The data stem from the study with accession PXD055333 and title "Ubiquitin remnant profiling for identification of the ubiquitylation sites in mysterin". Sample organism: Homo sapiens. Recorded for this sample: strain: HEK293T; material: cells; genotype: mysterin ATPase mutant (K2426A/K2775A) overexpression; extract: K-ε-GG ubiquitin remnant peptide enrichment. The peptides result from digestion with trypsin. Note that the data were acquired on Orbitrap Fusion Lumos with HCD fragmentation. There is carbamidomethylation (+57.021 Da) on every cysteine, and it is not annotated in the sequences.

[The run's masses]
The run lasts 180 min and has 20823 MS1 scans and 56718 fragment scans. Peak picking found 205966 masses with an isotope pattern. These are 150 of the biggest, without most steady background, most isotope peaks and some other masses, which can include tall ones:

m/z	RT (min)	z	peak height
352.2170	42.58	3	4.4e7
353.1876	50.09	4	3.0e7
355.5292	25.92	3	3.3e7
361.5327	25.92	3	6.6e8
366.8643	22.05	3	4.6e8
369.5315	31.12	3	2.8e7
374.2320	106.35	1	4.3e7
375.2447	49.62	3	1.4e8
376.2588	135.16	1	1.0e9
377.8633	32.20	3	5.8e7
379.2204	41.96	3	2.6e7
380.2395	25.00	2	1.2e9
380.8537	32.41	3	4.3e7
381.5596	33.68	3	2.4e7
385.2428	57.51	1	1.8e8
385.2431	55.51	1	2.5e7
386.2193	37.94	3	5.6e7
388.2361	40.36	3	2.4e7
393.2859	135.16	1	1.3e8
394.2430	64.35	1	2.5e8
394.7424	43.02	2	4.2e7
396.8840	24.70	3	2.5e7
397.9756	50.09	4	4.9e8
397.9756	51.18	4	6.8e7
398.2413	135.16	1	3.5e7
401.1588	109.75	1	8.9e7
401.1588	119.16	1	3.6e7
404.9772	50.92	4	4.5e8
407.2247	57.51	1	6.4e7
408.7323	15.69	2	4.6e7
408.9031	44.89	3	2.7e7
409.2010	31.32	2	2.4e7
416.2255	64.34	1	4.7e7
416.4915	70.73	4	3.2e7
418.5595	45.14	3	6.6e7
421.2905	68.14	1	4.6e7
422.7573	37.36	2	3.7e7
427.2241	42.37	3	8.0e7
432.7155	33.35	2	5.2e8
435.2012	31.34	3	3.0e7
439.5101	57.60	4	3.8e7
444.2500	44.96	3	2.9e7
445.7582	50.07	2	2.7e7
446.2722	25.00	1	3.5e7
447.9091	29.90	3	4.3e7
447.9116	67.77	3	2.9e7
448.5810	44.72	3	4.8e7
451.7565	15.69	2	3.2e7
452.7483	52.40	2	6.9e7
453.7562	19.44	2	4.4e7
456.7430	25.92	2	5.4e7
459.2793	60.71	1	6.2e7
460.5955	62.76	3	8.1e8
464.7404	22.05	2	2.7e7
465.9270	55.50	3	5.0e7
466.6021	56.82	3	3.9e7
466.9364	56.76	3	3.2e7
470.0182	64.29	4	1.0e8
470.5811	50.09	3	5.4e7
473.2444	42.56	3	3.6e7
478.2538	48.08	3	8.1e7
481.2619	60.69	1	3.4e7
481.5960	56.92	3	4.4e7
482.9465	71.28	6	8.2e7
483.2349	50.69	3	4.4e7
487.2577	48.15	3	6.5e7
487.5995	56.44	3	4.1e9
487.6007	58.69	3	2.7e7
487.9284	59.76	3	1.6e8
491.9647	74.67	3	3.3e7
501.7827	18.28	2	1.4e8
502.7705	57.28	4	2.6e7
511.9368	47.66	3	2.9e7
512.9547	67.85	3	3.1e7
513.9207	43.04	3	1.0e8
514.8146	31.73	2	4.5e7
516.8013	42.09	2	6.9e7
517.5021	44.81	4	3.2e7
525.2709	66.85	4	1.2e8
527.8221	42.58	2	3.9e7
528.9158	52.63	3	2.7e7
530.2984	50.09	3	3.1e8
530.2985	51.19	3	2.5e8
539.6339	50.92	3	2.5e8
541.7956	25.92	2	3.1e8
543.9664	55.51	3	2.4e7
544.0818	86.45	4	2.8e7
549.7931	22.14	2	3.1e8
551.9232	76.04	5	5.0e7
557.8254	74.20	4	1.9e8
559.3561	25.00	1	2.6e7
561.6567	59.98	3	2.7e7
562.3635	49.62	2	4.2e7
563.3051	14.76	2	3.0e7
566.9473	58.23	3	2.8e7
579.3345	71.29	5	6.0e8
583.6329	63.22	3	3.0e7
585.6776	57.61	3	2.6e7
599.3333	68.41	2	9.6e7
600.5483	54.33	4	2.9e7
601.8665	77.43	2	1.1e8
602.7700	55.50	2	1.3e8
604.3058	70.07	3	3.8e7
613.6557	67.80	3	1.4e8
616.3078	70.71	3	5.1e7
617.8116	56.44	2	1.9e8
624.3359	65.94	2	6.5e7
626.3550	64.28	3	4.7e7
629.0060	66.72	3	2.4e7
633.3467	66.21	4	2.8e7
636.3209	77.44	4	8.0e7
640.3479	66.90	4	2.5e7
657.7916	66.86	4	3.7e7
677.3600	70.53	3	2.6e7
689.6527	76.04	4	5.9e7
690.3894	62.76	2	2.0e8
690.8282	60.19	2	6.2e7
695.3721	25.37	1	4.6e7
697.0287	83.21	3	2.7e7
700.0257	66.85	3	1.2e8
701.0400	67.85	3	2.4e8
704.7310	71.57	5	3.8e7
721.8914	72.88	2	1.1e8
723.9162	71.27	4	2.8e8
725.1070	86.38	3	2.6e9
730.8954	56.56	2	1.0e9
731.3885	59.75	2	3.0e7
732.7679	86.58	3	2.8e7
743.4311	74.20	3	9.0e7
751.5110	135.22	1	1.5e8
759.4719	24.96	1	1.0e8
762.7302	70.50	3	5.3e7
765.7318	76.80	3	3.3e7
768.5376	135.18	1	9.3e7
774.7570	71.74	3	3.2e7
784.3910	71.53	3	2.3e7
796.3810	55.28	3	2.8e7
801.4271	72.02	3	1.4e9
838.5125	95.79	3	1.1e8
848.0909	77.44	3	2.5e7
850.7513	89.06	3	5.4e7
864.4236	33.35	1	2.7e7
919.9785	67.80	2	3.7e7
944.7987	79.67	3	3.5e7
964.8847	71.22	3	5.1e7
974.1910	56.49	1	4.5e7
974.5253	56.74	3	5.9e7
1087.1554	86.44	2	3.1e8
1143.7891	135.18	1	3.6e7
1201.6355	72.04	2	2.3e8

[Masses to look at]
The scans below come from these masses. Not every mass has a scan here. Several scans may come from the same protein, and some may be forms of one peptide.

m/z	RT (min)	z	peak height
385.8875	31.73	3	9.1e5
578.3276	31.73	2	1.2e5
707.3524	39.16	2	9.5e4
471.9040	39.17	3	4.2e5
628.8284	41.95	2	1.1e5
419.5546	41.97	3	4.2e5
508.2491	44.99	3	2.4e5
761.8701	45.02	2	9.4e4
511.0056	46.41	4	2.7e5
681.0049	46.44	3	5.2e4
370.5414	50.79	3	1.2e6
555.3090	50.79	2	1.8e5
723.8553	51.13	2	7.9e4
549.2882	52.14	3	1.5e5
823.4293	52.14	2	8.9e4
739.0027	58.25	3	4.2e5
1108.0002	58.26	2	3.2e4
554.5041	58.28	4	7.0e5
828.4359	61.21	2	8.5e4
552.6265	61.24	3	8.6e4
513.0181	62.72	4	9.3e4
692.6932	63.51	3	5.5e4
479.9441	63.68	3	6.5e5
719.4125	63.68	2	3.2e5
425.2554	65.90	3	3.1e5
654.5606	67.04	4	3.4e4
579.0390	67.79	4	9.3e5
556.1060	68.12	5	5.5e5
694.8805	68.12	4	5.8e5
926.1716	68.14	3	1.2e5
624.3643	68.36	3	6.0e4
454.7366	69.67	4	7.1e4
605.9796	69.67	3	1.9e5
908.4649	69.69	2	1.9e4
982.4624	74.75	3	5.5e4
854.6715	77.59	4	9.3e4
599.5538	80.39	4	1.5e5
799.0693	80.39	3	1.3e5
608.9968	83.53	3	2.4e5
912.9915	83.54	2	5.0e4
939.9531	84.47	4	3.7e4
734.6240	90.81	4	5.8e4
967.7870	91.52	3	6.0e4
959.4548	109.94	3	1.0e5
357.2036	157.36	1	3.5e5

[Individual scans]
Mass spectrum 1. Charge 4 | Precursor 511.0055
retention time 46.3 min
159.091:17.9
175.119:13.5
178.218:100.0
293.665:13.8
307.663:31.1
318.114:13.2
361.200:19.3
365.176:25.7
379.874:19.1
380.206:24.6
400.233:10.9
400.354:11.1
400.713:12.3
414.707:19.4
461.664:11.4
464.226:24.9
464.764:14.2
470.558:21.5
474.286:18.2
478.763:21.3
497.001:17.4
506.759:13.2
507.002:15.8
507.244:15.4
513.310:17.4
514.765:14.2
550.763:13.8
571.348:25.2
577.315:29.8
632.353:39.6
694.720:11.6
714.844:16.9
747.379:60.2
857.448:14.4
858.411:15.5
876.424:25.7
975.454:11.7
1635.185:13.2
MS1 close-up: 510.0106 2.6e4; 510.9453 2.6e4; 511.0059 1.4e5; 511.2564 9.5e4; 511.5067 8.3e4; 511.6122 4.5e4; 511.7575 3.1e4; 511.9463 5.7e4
Peak annotations: 159.091 imm W; 175.119 y1; 307.663 b4 2+; 361.200 y2; 365.176 b5 2+; 380.206 b2; 414.707 b6 2+; 470.558 b11 3+; 474.286 y3; 507.244 y8 2+; 514.765 b8 2+; 550.763 y9 2+; 632.353 y5; 747.379 y6; 858.411 y7-H2O; 876.424 y7
Candidate: HK(gg)PHDVISHEDGTLWR
Est. probability: 99%
Close rivals: none in contention
From: Nucleoporin NUP188 (NUP188, Q5SRE5)

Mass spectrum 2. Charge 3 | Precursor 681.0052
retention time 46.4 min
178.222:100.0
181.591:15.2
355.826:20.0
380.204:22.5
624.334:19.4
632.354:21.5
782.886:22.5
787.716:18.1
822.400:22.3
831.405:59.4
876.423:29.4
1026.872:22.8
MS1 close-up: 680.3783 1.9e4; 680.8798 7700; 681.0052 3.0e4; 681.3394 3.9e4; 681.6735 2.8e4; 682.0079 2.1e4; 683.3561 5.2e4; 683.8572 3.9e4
The same neutral mass as scan 1, in a different charge state and at about the same time. The peaks in common include that scan's b2, y5 and y7.
Peak annotations: 380.204 b2; 632.354 y5; 782.886 y13 2+; 822.400 y14-H2O 2+; 831.405 y14 2+; 876.423 y7
Candidate: HK(gg)PHDVISHEDGTLWR
Est. probability: 90%
Close rivals: none in contention
From: Nucleoporin NUP188 (NUP188, Q5SRE5)

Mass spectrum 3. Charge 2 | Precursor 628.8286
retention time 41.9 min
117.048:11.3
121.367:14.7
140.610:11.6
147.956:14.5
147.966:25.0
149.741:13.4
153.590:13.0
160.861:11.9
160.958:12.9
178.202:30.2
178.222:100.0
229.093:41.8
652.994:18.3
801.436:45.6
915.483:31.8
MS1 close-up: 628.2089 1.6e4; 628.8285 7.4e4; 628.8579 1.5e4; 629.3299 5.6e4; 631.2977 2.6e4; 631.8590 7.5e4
Peak annotations: 229.093 b2; 801.436 y5; 915.483 y6
Candidate: NNLNPTWK(gg)R
Est. probability: 90%
Close rivals: none in contention
From: Copine-1 (CPNE1, Q99829)

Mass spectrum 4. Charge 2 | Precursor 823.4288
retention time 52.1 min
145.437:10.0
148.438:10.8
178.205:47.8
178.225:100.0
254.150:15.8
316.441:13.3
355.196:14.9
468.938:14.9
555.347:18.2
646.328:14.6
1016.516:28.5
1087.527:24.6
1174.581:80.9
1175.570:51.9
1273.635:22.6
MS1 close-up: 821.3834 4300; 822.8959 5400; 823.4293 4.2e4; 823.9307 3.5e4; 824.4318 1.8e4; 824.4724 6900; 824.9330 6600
Peak annotations: 254.150 b3-H2O; 355.196 b4-H2O; 646.328 y4; 1016.516 y7; 1174.581 y9; 1273.635 y10
Candidate: GTITVSAQELK(gg)DNR
Est. probability: 90%
Close rivals: none in contention
From: Copine-1 (CPNE1, Q99829)

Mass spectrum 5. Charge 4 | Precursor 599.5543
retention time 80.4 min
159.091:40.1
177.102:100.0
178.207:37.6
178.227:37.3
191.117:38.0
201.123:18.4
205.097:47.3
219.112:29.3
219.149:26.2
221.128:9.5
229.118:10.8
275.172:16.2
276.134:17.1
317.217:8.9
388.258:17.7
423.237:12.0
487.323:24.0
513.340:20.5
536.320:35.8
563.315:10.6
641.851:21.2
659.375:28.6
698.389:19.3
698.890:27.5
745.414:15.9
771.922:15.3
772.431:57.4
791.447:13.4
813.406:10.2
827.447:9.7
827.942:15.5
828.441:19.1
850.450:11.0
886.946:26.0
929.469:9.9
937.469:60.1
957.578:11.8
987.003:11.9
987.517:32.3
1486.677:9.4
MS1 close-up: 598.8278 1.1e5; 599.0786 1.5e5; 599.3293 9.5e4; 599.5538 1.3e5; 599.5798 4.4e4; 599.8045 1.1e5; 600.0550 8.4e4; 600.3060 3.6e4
Peak annotations: 177.102 a2; 205.097 b2; 275.172 y2; 276.134 b3; 388.258 y3; 487.323 y4; 698.389 y11 2+; 698.890 y11 2+ iso1; 813.406 y13 2+; 886.946 y14 2+; 937.469 y15 2+; 957.578 y7; 987.003 y16 2+
Candidate: GFAFVTFDDHDSVDK(gg)IVIQK
Est. probability: 99%
Close rivals: none in contention
From: Heterogeneous nuclear ribonucleoprotein A1 (HNRNPA1, P09651) (or a close relative)

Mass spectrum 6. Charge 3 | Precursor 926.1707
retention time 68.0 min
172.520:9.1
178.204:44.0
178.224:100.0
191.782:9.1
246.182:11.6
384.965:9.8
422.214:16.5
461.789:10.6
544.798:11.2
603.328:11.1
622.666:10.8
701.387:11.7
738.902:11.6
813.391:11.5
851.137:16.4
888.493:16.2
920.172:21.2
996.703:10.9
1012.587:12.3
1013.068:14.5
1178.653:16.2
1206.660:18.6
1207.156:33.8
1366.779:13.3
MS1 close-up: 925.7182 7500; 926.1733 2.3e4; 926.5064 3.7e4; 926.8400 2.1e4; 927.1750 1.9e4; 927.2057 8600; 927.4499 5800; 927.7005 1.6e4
Peak annotations: 246.182 y2; 422.214 b5; 603.328 b11 2+; 701.387 y12 2+; 738.902 b14 2+; 920.172 p-H2O 3+; 1012.587 y17 2+; 1206.660 y21 2+; 1207.156 y21 2+ iso1
Candidate: LGGHGPSFPLK(gg)GITEQQKEGLEIVK
Est. probability: 85%
Close rivals: none in contention
From: X-ray repair cross-complementing protein 5 (XRCC5, P13010)

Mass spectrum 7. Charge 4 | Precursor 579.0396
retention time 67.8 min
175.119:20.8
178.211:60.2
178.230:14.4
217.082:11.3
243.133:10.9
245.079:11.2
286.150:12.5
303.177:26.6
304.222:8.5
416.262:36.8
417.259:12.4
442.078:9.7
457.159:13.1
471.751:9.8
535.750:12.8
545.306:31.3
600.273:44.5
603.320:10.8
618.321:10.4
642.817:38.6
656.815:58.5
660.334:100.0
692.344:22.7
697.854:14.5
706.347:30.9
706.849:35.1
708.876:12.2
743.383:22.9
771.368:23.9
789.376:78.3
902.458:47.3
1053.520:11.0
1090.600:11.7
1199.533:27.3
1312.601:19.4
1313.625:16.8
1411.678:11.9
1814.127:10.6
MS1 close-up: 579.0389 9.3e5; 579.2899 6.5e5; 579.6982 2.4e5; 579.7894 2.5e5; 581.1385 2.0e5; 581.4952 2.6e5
Peak annotations: 175.119 y1; 217.082 internal-DE-CO; 243.133 internal-EL; 245.079 internal-DE; 286.150 y2-NH3; 303.177 y2; 416.262 y3; 457.159 internal-PDDE; 535.750 b8 2+; 545.306 y4; 600.273 b9 2+; 656.815 b10 2+; 660.334 y5; 706.347 b11 2+; 706.849 b11 2+ iso1; 743.383 b5; 771.368 y6-H2O; 789.376 y6; 902.458 y7; 1199.533 b9; 1411.678 b11
Candidate: SK(gg)YIHPDDELVLEDELQR
Est. probability: 99%
Close rivals: none in contention
From: DNA polymerase delta subunit 2 (POLD2, P49005)

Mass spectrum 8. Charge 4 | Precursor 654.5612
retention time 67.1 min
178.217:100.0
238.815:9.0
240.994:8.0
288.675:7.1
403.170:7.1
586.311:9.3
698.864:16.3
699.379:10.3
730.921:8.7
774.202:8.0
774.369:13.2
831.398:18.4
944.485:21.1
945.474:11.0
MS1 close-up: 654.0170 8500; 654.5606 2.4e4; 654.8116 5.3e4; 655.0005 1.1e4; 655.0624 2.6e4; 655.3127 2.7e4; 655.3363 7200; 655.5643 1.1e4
Peak annotations: 586.311 y11 2+; 698.864 y14 2+; 774.369 y6; 831.398 y7; 944.485 y8
Candidate: EDSGWELK(gg)CPGAAGVLGPHTEYK
Est. probability: 60%
Close rivals: none in contention
From: Thiamine-triphosphatase (THTPA, Q9BU02), if the peptide is right

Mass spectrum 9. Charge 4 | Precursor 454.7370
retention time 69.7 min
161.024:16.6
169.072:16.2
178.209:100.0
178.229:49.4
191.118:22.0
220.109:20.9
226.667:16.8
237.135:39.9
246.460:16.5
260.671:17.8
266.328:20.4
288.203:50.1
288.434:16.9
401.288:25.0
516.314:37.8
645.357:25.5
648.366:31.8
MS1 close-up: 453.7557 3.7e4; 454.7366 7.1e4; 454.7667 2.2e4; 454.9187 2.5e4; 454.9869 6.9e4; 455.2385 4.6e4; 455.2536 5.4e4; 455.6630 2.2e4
Peak annotations: 237.135 b2; 288.203 y2; 401.288 y3; 516.314 y4; 645.357 y5
Candidate: VHFEESSK(gg)LEDLLR
Est. probability: 90%
Close rivals: none in contention
From: X-ray repair cross-complementing protein 6 (XRCC6, P12956)

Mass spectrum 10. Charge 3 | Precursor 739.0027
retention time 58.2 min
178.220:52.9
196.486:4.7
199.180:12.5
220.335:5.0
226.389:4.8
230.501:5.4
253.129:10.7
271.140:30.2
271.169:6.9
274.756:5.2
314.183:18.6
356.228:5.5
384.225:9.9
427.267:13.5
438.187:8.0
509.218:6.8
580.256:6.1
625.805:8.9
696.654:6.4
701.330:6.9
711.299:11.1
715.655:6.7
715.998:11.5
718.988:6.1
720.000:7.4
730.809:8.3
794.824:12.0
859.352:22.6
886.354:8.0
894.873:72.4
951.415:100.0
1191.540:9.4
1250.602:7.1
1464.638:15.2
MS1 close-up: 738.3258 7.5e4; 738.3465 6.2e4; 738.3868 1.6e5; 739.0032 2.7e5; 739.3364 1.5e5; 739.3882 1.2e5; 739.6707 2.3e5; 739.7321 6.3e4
Peak annotations: 314.183 b2; 356.228 internal-K(gg)L; 427.267 b3; 438.187 y3; 509.218 y4; 580.256 y5; 711.299 y6; 730.809 y12 2+; 794.824 y13 2+; 859.352 y14 2+; 886.354 y15-NH3 2+; 894.873 y15 2+; 951.415 y16 2+
Candidate: AK(gg)LAEQAERYDDMAACMK
Est. probability: 99%
Close rivals: none in contention
From: 14-3-3 protein zeta/delta (YWHAZ, P63104)

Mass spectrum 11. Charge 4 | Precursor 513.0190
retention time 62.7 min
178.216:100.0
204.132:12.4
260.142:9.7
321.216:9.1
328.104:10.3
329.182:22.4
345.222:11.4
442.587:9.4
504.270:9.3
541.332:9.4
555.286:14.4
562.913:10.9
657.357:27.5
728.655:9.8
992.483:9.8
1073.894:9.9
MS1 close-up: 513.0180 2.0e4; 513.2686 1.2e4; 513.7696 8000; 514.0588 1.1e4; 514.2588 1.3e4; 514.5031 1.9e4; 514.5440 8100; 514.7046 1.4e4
Peak annotations: 204.132 y2; 260.142 b2; 329.182 y6 2+; 504.270 b4; 657.357 y6
Candidate: KMPFTEK(gg)IMATPEQVGK
Est. probability: 80%
Close rivals: K(gg)MPFTEKIMATPEQVGK (10%)
From: X-ray repair cross-complementing protein 6 (XRCC6, P12956)

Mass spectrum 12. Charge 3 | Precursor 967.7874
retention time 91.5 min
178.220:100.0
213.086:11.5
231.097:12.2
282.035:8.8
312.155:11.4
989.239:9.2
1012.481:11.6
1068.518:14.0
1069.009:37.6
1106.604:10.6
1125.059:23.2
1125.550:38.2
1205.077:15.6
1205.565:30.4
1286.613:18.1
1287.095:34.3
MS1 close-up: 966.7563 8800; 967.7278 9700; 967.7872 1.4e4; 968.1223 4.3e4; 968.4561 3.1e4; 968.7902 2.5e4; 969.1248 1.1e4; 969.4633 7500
Peak annotations: 213.086 b2-H2O; 231.097 b2; 312.155 b3-H2O; 1068.518 y18 2+; 1125.059 y19 2+; 1205.077 y20 2+; 1286.613 y21 2+
Candidate: ETVYCLNDDDETEVLKEDIIQGFR
Est. probability: 60%
Close rivals: none in contention
From: X-ray repair cross-complementing protein 5 (XRCC5, P13010), if the peptide is right

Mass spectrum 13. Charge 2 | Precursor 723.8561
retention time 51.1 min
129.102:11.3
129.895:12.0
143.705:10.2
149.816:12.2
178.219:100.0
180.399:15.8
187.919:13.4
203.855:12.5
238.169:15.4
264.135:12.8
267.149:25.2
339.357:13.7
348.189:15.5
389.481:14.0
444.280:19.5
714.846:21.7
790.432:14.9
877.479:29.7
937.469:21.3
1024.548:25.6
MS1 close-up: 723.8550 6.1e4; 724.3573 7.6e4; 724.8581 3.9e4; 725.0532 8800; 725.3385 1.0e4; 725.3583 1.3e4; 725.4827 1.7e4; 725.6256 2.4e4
Peak annotations: 129.102 y1-H2O; 264.135 a2; 348.189 y3; 714.846 p-H2O 2+; 790.432 y6; 877.479 y7; 1024.548 y8
Candidate: QYMFSSLK(gg)NSK
Est. probability: 90%
Close rivals: none in contention
From: X-ray repair cross-complementing protein 5 (XRCC5, P13010)

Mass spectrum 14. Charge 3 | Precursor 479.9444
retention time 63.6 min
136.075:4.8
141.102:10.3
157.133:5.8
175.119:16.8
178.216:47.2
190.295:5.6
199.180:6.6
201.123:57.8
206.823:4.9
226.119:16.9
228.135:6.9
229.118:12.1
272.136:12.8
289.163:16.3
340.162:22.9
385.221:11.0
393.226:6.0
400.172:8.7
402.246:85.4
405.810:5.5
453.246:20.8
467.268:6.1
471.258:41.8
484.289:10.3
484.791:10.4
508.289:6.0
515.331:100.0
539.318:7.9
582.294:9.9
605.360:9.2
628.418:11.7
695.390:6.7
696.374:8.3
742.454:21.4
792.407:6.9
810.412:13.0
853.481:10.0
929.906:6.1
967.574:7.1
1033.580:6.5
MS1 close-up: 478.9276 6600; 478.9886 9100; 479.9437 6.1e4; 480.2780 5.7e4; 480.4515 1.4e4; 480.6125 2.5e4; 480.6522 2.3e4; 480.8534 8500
Peak annotations: 175.119 y1; 201.123 a2; 226.119 internal-PQ; 228.135 internal-NL; 229.118 b2; 272.136 y2-NH3; 289.163 y2; 340.162 internal-PQN; 385.221 y3-NH3; 402.246 y3; 453.246 b3-H2O; 471.258 b3; 484.289 y8 2+; 484.791 y8 2+ iso1; 515.331 y4; 605.360 y9 2+; 628.418 y5; 696.374 b5; 742.454 y6; 792.407 b6-H2O; 810.412 b6; 853.481 y7-NH3; 967.574 y8
Candidate: DLK(gg)PQNLLINR
Est. probability: 99%
Close rivals: none in contention
From: Cyclin-dependent kinase 5 (CDK5, Q00535)

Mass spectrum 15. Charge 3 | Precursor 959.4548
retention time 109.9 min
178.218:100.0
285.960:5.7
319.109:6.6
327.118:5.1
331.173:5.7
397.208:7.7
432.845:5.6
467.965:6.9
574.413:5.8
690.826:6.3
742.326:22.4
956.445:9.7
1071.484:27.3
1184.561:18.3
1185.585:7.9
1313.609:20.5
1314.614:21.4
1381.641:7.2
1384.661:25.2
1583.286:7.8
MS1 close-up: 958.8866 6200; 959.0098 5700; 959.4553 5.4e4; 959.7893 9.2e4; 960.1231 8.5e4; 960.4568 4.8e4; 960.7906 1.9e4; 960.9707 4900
Peak annotations: 319.109 b3; 397.208 y3; 742.326 y6; 956.445 y8; 1071.484 y9; 1184.561 y10; 1313.609 y11; 1314.614 y23-NH3 2+; 1384.661 y12
Candidate: ACSLAK(gg)TAFDEAIAELDTLSEESYK
Est. probability: 90%
Close rivals: none in contention
From: 14-3-3 protein zeta/delta (YWHAZ, P63104)

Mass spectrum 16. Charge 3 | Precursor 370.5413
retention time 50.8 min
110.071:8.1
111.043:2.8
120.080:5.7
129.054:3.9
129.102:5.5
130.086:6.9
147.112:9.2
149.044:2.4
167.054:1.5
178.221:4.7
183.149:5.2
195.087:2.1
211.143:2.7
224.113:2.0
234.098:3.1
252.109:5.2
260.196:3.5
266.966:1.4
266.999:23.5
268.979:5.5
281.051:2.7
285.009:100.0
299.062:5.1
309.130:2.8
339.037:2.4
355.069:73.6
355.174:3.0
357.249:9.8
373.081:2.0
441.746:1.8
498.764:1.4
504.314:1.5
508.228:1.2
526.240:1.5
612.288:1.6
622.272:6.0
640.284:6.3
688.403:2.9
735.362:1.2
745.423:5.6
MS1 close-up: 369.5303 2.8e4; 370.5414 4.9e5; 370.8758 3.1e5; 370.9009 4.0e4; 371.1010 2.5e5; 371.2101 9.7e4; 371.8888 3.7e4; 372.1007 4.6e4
Peak annotations: 110.071 imm H; 120.080 imm F; 129.102 y1-H2O; 130.086 y1-NH3; 147.112 y1; 260.196 y2; 357.249 y3; 441.746 y8 2+; 498.764 y10 2+; 504.314 y4; 688.403 y6; 735.362 b8-H2O; 745.423 y7
Candidate: LGGHGPSFPLK
Est. probability: 99%
Close rivals: none in contention
From: X-ray repair cross-complementing protein 5 (XRCC5, P13010)

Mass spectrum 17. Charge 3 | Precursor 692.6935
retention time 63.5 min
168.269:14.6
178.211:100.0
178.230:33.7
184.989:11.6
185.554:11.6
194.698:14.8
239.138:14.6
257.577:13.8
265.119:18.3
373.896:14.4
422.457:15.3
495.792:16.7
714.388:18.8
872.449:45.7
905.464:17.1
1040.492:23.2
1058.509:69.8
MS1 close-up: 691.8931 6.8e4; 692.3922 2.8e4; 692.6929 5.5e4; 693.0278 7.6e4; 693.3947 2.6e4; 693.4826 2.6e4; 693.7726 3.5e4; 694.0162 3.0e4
Peak annotations: 239.138 y4-NH3 2+; 265.119 a2; 714.388 y6; 872.449 y8; 905.464 b6; 1040.492 y10-H2O; 1058.509 y10
Candidate: YEKLEK(gg)IGEGTYGTVFK
Est. probability: 75%
Close rivals: YEK(gg)LEKIGEGTYGTVFK (15%)
From: Cyclin-dependent kinase 5 (CDK5, Q00535)

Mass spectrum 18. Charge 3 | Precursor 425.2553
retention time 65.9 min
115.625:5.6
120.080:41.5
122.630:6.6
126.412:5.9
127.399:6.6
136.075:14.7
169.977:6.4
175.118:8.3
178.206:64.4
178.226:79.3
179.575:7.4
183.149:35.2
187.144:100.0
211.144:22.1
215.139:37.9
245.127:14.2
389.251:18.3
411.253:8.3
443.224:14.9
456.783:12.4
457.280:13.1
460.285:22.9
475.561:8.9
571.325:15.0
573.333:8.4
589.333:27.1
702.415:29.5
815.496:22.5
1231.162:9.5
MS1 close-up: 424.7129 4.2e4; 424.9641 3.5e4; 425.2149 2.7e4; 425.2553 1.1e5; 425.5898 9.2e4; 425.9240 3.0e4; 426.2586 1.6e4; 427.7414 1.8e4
Peak annotations: 120.080 imm F; 183.149 internal-PL-CO; 187.144 a2; 211.144 internal-PL; 215.139 b2; 245.127 internal-FP; 389.251 y2; 443.224 internal-EAK(gg); 456.783 y7 2+; 457.280 y7 2+ iso1; 460.285 y3; 571.325 y4-H2O; 589.333 y4; 702.415 y5; 815.496 y6
Candidate: TLFPLIEAK(gg)K
Est. probability: 75%
Close rivals: TLFPLIEAKK(gg) (25%)
From: X-ray repair cross-complementing protein 5 (XRCC5, P13010)

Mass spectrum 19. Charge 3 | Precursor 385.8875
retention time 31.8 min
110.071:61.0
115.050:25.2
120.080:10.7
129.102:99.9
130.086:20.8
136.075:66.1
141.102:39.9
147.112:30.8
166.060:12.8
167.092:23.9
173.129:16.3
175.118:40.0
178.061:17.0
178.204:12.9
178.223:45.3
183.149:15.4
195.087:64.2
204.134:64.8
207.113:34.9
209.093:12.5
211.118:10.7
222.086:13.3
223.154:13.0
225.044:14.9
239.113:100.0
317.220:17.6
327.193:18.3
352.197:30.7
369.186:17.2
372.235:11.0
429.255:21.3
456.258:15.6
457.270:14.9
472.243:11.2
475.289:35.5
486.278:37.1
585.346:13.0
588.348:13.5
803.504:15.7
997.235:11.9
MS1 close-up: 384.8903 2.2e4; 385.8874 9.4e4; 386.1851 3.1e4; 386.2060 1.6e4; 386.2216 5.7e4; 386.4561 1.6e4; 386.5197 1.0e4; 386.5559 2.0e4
Peak annotations: 110.071 imm H; 129.102 y1-H2O; 130.086 y1-NH3; 147.112 y1; 204.134 y2; 211.118 a2; 239.113 b2; 317.220 y3; 352.197 b3; 475.289 y5
Candidate: THISK(gg)GTLGK
Est. probability: 99%
Close rivals: none in contention
From: X-ray repair cross-complementing protein 6 (XRCC6, P12956)

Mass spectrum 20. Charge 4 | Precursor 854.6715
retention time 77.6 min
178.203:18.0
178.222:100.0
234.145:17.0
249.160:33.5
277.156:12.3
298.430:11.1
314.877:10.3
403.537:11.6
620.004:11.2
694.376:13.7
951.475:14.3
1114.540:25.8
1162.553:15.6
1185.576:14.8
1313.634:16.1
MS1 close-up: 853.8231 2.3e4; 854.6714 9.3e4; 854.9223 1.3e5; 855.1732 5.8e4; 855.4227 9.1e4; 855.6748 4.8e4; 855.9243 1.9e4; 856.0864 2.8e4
Peak annotations: 234.145 y2; 249.160 a2; 277.156 b2; 694.376 y6; 951.475 y8; 1114.540 y9; 1185.576 y10; 1313.634 y11
Candidate: YLAEVAAGDDK(gg)KGIVDQSQQAYQEAFEISK
Est. probability: 30%
Close rivals: YLAEVAAGDDKK(gg)GIVDQSQQAYQEAFEISK (30%)
From: 14-3-3 protein zeta/delta (YWHAZ, P63104), if the peptide is right

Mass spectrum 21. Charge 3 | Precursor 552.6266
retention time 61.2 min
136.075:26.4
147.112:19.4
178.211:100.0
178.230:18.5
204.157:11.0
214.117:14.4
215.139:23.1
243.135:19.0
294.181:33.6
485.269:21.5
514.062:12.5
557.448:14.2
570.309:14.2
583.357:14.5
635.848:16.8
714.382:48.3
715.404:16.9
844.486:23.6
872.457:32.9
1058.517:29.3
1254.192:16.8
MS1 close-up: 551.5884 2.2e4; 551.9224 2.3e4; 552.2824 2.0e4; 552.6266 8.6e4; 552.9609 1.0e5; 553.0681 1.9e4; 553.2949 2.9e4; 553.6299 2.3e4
Peak annotations: 136.075 imm Y; 147.112 y1; 215.139 a2; 243.135 b2; 294.181 y2; 485.269 b3; 714.382 y6; 872.457 y8; 1058.517 y10
Candidate: LEK(gg)IGEGTYGTVFK
Est. probability: 99%
Close rivals: none in contention
From: Cyclin-dependent kinase 5 (CDK5, Q00535)

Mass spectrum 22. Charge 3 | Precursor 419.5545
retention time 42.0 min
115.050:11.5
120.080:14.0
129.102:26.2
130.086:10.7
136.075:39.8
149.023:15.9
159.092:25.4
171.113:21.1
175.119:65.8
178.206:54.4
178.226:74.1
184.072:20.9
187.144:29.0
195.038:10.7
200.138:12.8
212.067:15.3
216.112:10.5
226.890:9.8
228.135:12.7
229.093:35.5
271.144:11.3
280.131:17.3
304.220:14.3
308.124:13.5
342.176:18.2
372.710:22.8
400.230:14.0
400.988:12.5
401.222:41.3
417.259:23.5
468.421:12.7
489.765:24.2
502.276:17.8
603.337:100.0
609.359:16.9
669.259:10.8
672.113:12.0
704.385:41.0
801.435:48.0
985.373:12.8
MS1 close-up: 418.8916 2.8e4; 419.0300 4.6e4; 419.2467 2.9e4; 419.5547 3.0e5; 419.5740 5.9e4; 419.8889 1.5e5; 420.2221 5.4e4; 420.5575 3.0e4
Peak annotations: 159.092 imm W; 175.119 y1; 200.138 internal-NL-CO; 212.067 b2-NH3; 228.135 internal-NL; 229.093 b2; 342.176 b3; 400.230 y2-NH3; 401.222 y5 2+; 417.259 y2; 603.337 y3; 704.385 y4; 801.435 y5
Candidate: NNLNPTWK(gg)R
Est. probability: 99%
Close rivals: none in contention
From: Copine-1 (CPNE1, Q99829)

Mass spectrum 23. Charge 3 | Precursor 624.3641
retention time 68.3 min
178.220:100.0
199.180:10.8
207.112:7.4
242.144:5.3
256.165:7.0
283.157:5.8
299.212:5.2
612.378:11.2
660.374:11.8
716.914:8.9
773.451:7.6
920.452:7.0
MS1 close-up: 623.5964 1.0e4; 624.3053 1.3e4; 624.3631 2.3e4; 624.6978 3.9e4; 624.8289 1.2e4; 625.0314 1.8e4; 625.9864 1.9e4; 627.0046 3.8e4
Peak annotations: 207.112 a2; 612.378 y5; 920.452 b7
Candidate: FSK(gg)SQLDIIIHSLKK
Est. probability: 55%
Close rivals: none in contention
From: X-ray repair cross-complementing protein 5 (XRCC5, P13010), if the peptide is right

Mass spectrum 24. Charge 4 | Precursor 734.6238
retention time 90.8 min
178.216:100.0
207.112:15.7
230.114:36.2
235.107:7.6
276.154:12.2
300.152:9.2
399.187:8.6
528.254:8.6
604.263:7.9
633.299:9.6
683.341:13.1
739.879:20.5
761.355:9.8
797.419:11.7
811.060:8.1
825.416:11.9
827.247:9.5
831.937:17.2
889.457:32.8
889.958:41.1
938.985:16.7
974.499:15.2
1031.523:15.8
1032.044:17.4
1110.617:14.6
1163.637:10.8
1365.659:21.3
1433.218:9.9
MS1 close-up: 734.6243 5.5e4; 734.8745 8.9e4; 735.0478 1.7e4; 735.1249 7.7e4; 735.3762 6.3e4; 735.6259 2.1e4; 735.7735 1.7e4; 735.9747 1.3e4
Peak annotations: 207.112 a2; 235.107 b2; 276.154 y2; 399.187 internal-APTE; 633.299 b6; 683.341 y11 2+; 739.879 y12 2+; 761.355 b7; 831.937 y14 2+; 889.457 y15 2+; 889.958 y15 2+ iso1; 938.985 y16 2+; 974.499 y17 2+; 1031.523 y18 2+; 1365.659 y11
Candidate: YAPTEAQLNAVDALIDSMSLAKK(gg)DEK
Est. probability: 55%
Close rivals: YAPTEAQLNAVDALIDSMSLAK(gg)KDEK (30%)
From: X-ray repair cross-complementing protein 5 (XRCC5, P13010)

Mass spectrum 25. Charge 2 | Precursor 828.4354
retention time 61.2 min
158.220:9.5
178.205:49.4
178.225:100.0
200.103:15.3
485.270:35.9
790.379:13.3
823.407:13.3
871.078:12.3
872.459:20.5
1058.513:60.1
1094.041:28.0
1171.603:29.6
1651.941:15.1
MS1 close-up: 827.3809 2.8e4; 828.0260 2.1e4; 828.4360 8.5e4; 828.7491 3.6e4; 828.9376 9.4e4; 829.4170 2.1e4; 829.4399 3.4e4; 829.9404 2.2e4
Same neutral mass as scan 21, in a different charge state and at about the same time. Shared peaks include scan 21's b3, y8 and y10.
Peak annotations: 485.270 b3; 872.459 y8; 1058.513 y10; 1171.603 y11
Candidate: LEK(gg)IGEGTYGTVFK
Est. probability: 60%
Close rivals: none in contention
From: Cyclin-dependent kinase 5 (CDK5, Q00535), if the peptide is right

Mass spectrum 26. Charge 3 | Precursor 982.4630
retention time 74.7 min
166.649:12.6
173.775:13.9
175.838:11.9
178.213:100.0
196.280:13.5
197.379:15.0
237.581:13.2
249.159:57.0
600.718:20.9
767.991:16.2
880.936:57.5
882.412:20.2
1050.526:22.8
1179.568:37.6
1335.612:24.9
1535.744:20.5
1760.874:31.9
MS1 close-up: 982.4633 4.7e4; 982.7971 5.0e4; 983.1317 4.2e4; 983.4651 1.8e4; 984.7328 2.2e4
Peak annotations: 249.159 a2; 880.936 y15 2+; 1050.526 y9; 1179.568 y10; 1535.744 y13; 1760.874 y15
Candidate: YISWTEQNYPQGGK(gg)ESNMSTLLER
Est. probability: 60%
Close rivals: none in contention
From: Mitotic checkpoint serine/threonine-protein kinase BUB1 beta (BUB1B, O60566), if the peptide is right

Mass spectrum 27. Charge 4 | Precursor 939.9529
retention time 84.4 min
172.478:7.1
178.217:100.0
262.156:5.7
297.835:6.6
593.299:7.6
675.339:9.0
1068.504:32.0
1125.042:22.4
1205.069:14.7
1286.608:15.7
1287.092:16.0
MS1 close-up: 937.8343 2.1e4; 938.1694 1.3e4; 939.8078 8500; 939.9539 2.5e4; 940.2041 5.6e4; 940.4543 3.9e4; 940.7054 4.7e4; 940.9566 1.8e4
Peak annotations: 593.299 b9 2+; 1068.504 y18 2+; 1125.042 y19 2+; 1205.069 y20 2+; 1286.608 y21 2+
Candidate: K(gg)EDIQKETVYCLNDDDETEVLKEDIIQGFR
Est. probability: 30%
Close rivals: KEDIQK(gg)ETVYCLNDDDETEVLKEDIIQGFR (30%)
From: X-ray repair cross-complementing protein 5 (XRCC5, P13010), if the peptide is right

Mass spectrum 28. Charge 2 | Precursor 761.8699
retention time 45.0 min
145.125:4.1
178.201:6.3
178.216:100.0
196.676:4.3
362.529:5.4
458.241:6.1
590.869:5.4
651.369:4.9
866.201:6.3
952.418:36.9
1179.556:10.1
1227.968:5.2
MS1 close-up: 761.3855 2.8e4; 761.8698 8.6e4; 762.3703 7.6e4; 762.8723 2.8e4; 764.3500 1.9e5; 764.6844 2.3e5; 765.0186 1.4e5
Peak annotations: 458.241 b3; 952.418 y7; 1179.556 y9
Candidate: TK(gg)NIPVYECER
Est. probability: 90%
Close rivals: none in contention
From: Interferon-inducible double-stranded RNA-dependent protein kinase activator A (PRKRA, O75569)

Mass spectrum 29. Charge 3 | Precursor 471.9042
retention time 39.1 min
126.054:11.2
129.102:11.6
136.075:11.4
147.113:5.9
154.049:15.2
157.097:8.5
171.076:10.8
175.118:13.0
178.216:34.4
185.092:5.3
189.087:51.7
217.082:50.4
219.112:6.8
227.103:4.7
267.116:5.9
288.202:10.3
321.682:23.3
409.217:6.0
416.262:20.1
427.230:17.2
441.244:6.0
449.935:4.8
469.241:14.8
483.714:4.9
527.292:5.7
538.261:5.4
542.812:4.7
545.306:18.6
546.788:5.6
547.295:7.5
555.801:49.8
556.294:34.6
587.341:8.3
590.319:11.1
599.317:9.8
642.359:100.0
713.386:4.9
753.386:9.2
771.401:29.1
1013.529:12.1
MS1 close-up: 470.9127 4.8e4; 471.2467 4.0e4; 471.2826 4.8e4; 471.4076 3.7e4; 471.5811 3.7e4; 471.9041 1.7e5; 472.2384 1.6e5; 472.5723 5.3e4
Peak annotations: 157.097 internal-SP-CO; 175.118 y1; 185.092 internal-SP; 189.087 a2; 217.082 b2; 227.103 internal-EP; 288.202 y2; 321.682 y5 2+; 409.217 internal-SPK(gg)-H2O; 416.262 y3; 427.230 internal-SPK(gg); 469.241 internal-PK(gg)E; 527.292 y4-H2O; 545.306 y4; 546.788 y8-H2O 2+; 547.295 y8-NH3 2+; 555.801 y8 2+; 590.319 y9-H2O 2+; 599.317 y9 2+; 642.359 y5; 753.386 y6-H2O; 771.401 y6; 1013.529 y7
Candidate: SESPK(gg)EPEQLR
Est. probability: 99%
Close rivals: none in contention
From: Heterogeneous nuclear ribonucleoprotein A1 (HNRNPA1, P09651) (or a close relative)

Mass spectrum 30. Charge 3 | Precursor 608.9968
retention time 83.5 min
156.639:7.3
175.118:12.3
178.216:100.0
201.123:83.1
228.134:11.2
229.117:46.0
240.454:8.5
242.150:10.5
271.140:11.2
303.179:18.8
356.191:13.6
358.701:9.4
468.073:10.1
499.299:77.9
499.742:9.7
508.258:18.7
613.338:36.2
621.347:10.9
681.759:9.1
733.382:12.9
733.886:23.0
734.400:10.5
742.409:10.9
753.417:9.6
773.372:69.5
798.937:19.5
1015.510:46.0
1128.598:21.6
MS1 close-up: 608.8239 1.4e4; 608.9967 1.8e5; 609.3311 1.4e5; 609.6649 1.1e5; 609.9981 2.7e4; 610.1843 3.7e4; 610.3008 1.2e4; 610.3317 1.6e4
Peak annotations: 175.118 y1; 201.123 a2; 228.134 internal-NL; 229.117 b2; 242.150 internal-LQ; 303.179 y2; 356.191 internal-LQN; 499.299 y4; 499.742 y7-NH3 2+; 508.258 y7 2+; 613.338 y5; 621.347 y9 2+; 733.886 y11-NH3 2+; 773.372 y6; 798.937 y12 2+; 1015.510 y7; 1128.598 y8
Candidate: DLLQNLLK(gg)CNPVQR
Est. probability: 99%
Close rivals: none in contention
From: Cyclin-dependent kinase 5 (CDK5, Q00535)

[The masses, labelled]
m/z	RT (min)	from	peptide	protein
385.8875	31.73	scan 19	THISK(gg)GTLGK	XRCC6
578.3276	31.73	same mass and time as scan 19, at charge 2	THISK(gg)GTLGK	XRCC6
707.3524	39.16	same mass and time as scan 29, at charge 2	SESPK(gg)EPEQLR	HNRNPA1 (or a close relative)
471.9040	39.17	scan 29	SESPK(gg)EPEQLR	HNRNPA1 (or a close relative)
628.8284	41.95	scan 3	NNLNPTWK(gg)R	CPNE1
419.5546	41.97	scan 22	NNLNPTWK(gg)R	CPNE1
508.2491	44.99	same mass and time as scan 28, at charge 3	TK(gg)NIPVYECER	PRKRA
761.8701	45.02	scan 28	TK(gg)NIPVYECER	PRKRA
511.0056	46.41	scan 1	HK(gg)PHDVISHEDGTLWR	NUP188
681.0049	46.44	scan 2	HK(gg)PHDVISHEDGTLWR	NUP188
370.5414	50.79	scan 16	LGGHGPSFPLK	XRCC5
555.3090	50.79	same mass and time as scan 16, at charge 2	LGGHGPSFPLK	XRCC5
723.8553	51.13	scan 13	QYMFSSLK(gg)NSK	XRCC5
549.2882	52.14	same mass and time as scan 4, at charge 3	GTITVSAQELK(gg)DNR	CPNE1
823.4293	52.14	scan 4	GTITVSAQELK(gg)DNR	CPNE1
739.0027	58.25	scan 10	AK(gg)LAEQAERYDDMAACMK	YWHAZ
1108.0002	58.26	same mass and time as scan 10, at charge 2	AK(gg)LAEQAERYDDMAACMK	YWHAZ
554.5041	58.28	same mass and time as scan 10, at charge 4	AK(gg)LAEQAERYDDMAACMK	YWHAZ
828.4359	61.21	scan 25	LEK(gg)IGEGTYGTVFK (uncertain)	CDK5, if the peptide is right
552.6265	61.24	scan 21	LEK(gg)IGEGTYGTVFK	CDK5
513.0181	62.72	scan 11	KMPFTEK(gg)IMATPEQVGK (site uncertain)	XRCC6
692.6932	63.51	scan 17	YEKLEK(gg)IGEGTYGTVFK (site uncertain)	CDK5
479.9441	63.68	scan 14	DLK(gg)PQNLLINR	CDK5
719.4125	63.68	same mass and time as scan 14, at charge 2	DLK(gg)PQNLLINR	CDK5
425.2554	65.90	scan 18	TLFPLIEAK(gg)K (site uncertain)	XRCC5
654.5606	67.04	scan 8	EDSGWELK(gg)CPGAAGVLGPHTEYK (uncertain)	THTPA, if the peptide is right
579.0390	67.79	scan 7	SK(gg)YIHPDDELVLEDELQR	POLD2
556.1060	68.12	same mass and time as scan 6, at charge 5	LGGHGPSFPLK(gg)GITEQQKEGLEIVK	XRCC5
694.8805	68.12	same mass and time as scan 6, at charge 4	LGGHGPSFPLK(gg)GITEQQKEGLEIVK	XRCC5
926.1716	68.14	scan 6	LGGHGPSFPLK(gg)GITEQQKEGLEIVK	XRCC5
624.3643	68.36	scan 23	FSK(gg)SQLDIIIHSLKK (uncertain)	XRCC5, if the peptide is right
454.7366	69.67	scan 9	VHFEESSK(gg)LEDLLR	XRCC6
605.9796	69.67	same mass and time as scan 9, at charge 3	VHFEESSK(gg)LEDLLR	XRCC6
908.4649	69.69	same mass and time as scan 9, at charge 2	VHFEESSK(gg)LEDLLR	XRCC6
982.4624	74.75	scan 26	YISWTEQNYPQGGK(gg)ESNMSTLLER (uncertain)	BUB1B, if the peptide is right
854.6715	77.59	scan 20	YLAEVAAGDDK(gg)KGIVDQSQQAYQEAFEISK (only a guess)	YWHAZ, if the peptide is right
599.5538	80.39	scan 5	GFAFVTFDDHDSVDK(gg)IVIQK	HNRNPA1 (or a close relative)
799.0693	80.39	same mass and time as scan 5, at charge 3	GFAFVTFDDHDSVDK(gg)IVIQK	HNRNPA1 (or a close relative)
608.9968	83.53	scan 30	DLLQNLLK(gg)CNPVQR	CDK5
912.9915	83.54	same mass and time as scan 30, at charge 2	DLLQNLLK(gg)CNPVQR	CDK5
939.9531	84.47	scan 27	K(gg)EDIQKETVYCLNDDDETEVLKEDIIQGFR (only a guess)	XRCC5, if the peptide is right
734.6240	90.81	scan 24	YAPTEAQLNAVDALIDSMSLAKK(gg)DEK (site uncertain)	XRCC5
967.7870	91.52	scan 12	ETVYCLNDDDETEVLKEDIIQGFR (uncertain)	XRCC5, if the peptide is right
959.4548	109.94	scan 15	ACSLAK(gg)TAFDEAIAELDTLSEESYK	YWHAZ
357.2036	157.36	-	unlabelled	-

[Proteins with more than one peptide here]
- Scans 3, 4 and 22: 2 peptides of Copine-1 (CPNE1, Q99829). These scans cover residues 125-138 and 183-191 of its 537 residues.
- Scans 5 and 29: 2 peptides of Heterogeneous nuclear ribonucleoprotein A1 (HNRNPA1, P09651). These scans cover residues 4-14 and 147-166 of its 372 residues. Each could also come from a close relative.
- Scans 6, 13, 16, 18 and 24: 5 peptides of X-ray repair cross-complementing protein 5 (XRCC5, P13010). These scans cover residues 185-209, 432-442, 444-469 and 535-544 of its 732 residues. Scans 12, 23 and 27 may belong here too.
- Scans 9, 11 and 19: 3 peptides of X-ray repair cross-complementing protein 6 (XRCC6, P12956). These scans cover residues 231-244, 445-461 and 566-575 of its 609 residues.
- Scans 10 and 15: 2 peptides of 14-3-3 protein zeta/delta (YWHAZ, P63104). These scans cover residues 10-27 and 188-212 of its 245 residues. Scan 20 may belong here too.
- Scans 14, 17, 21 and 30: 4 peptides of Cyclin-dependent kinase 5 (CDK5, Q00535). These scans cover residues 4-20, 126-136 and 261-274 of its 292 residues. Scan 25 may belong here too.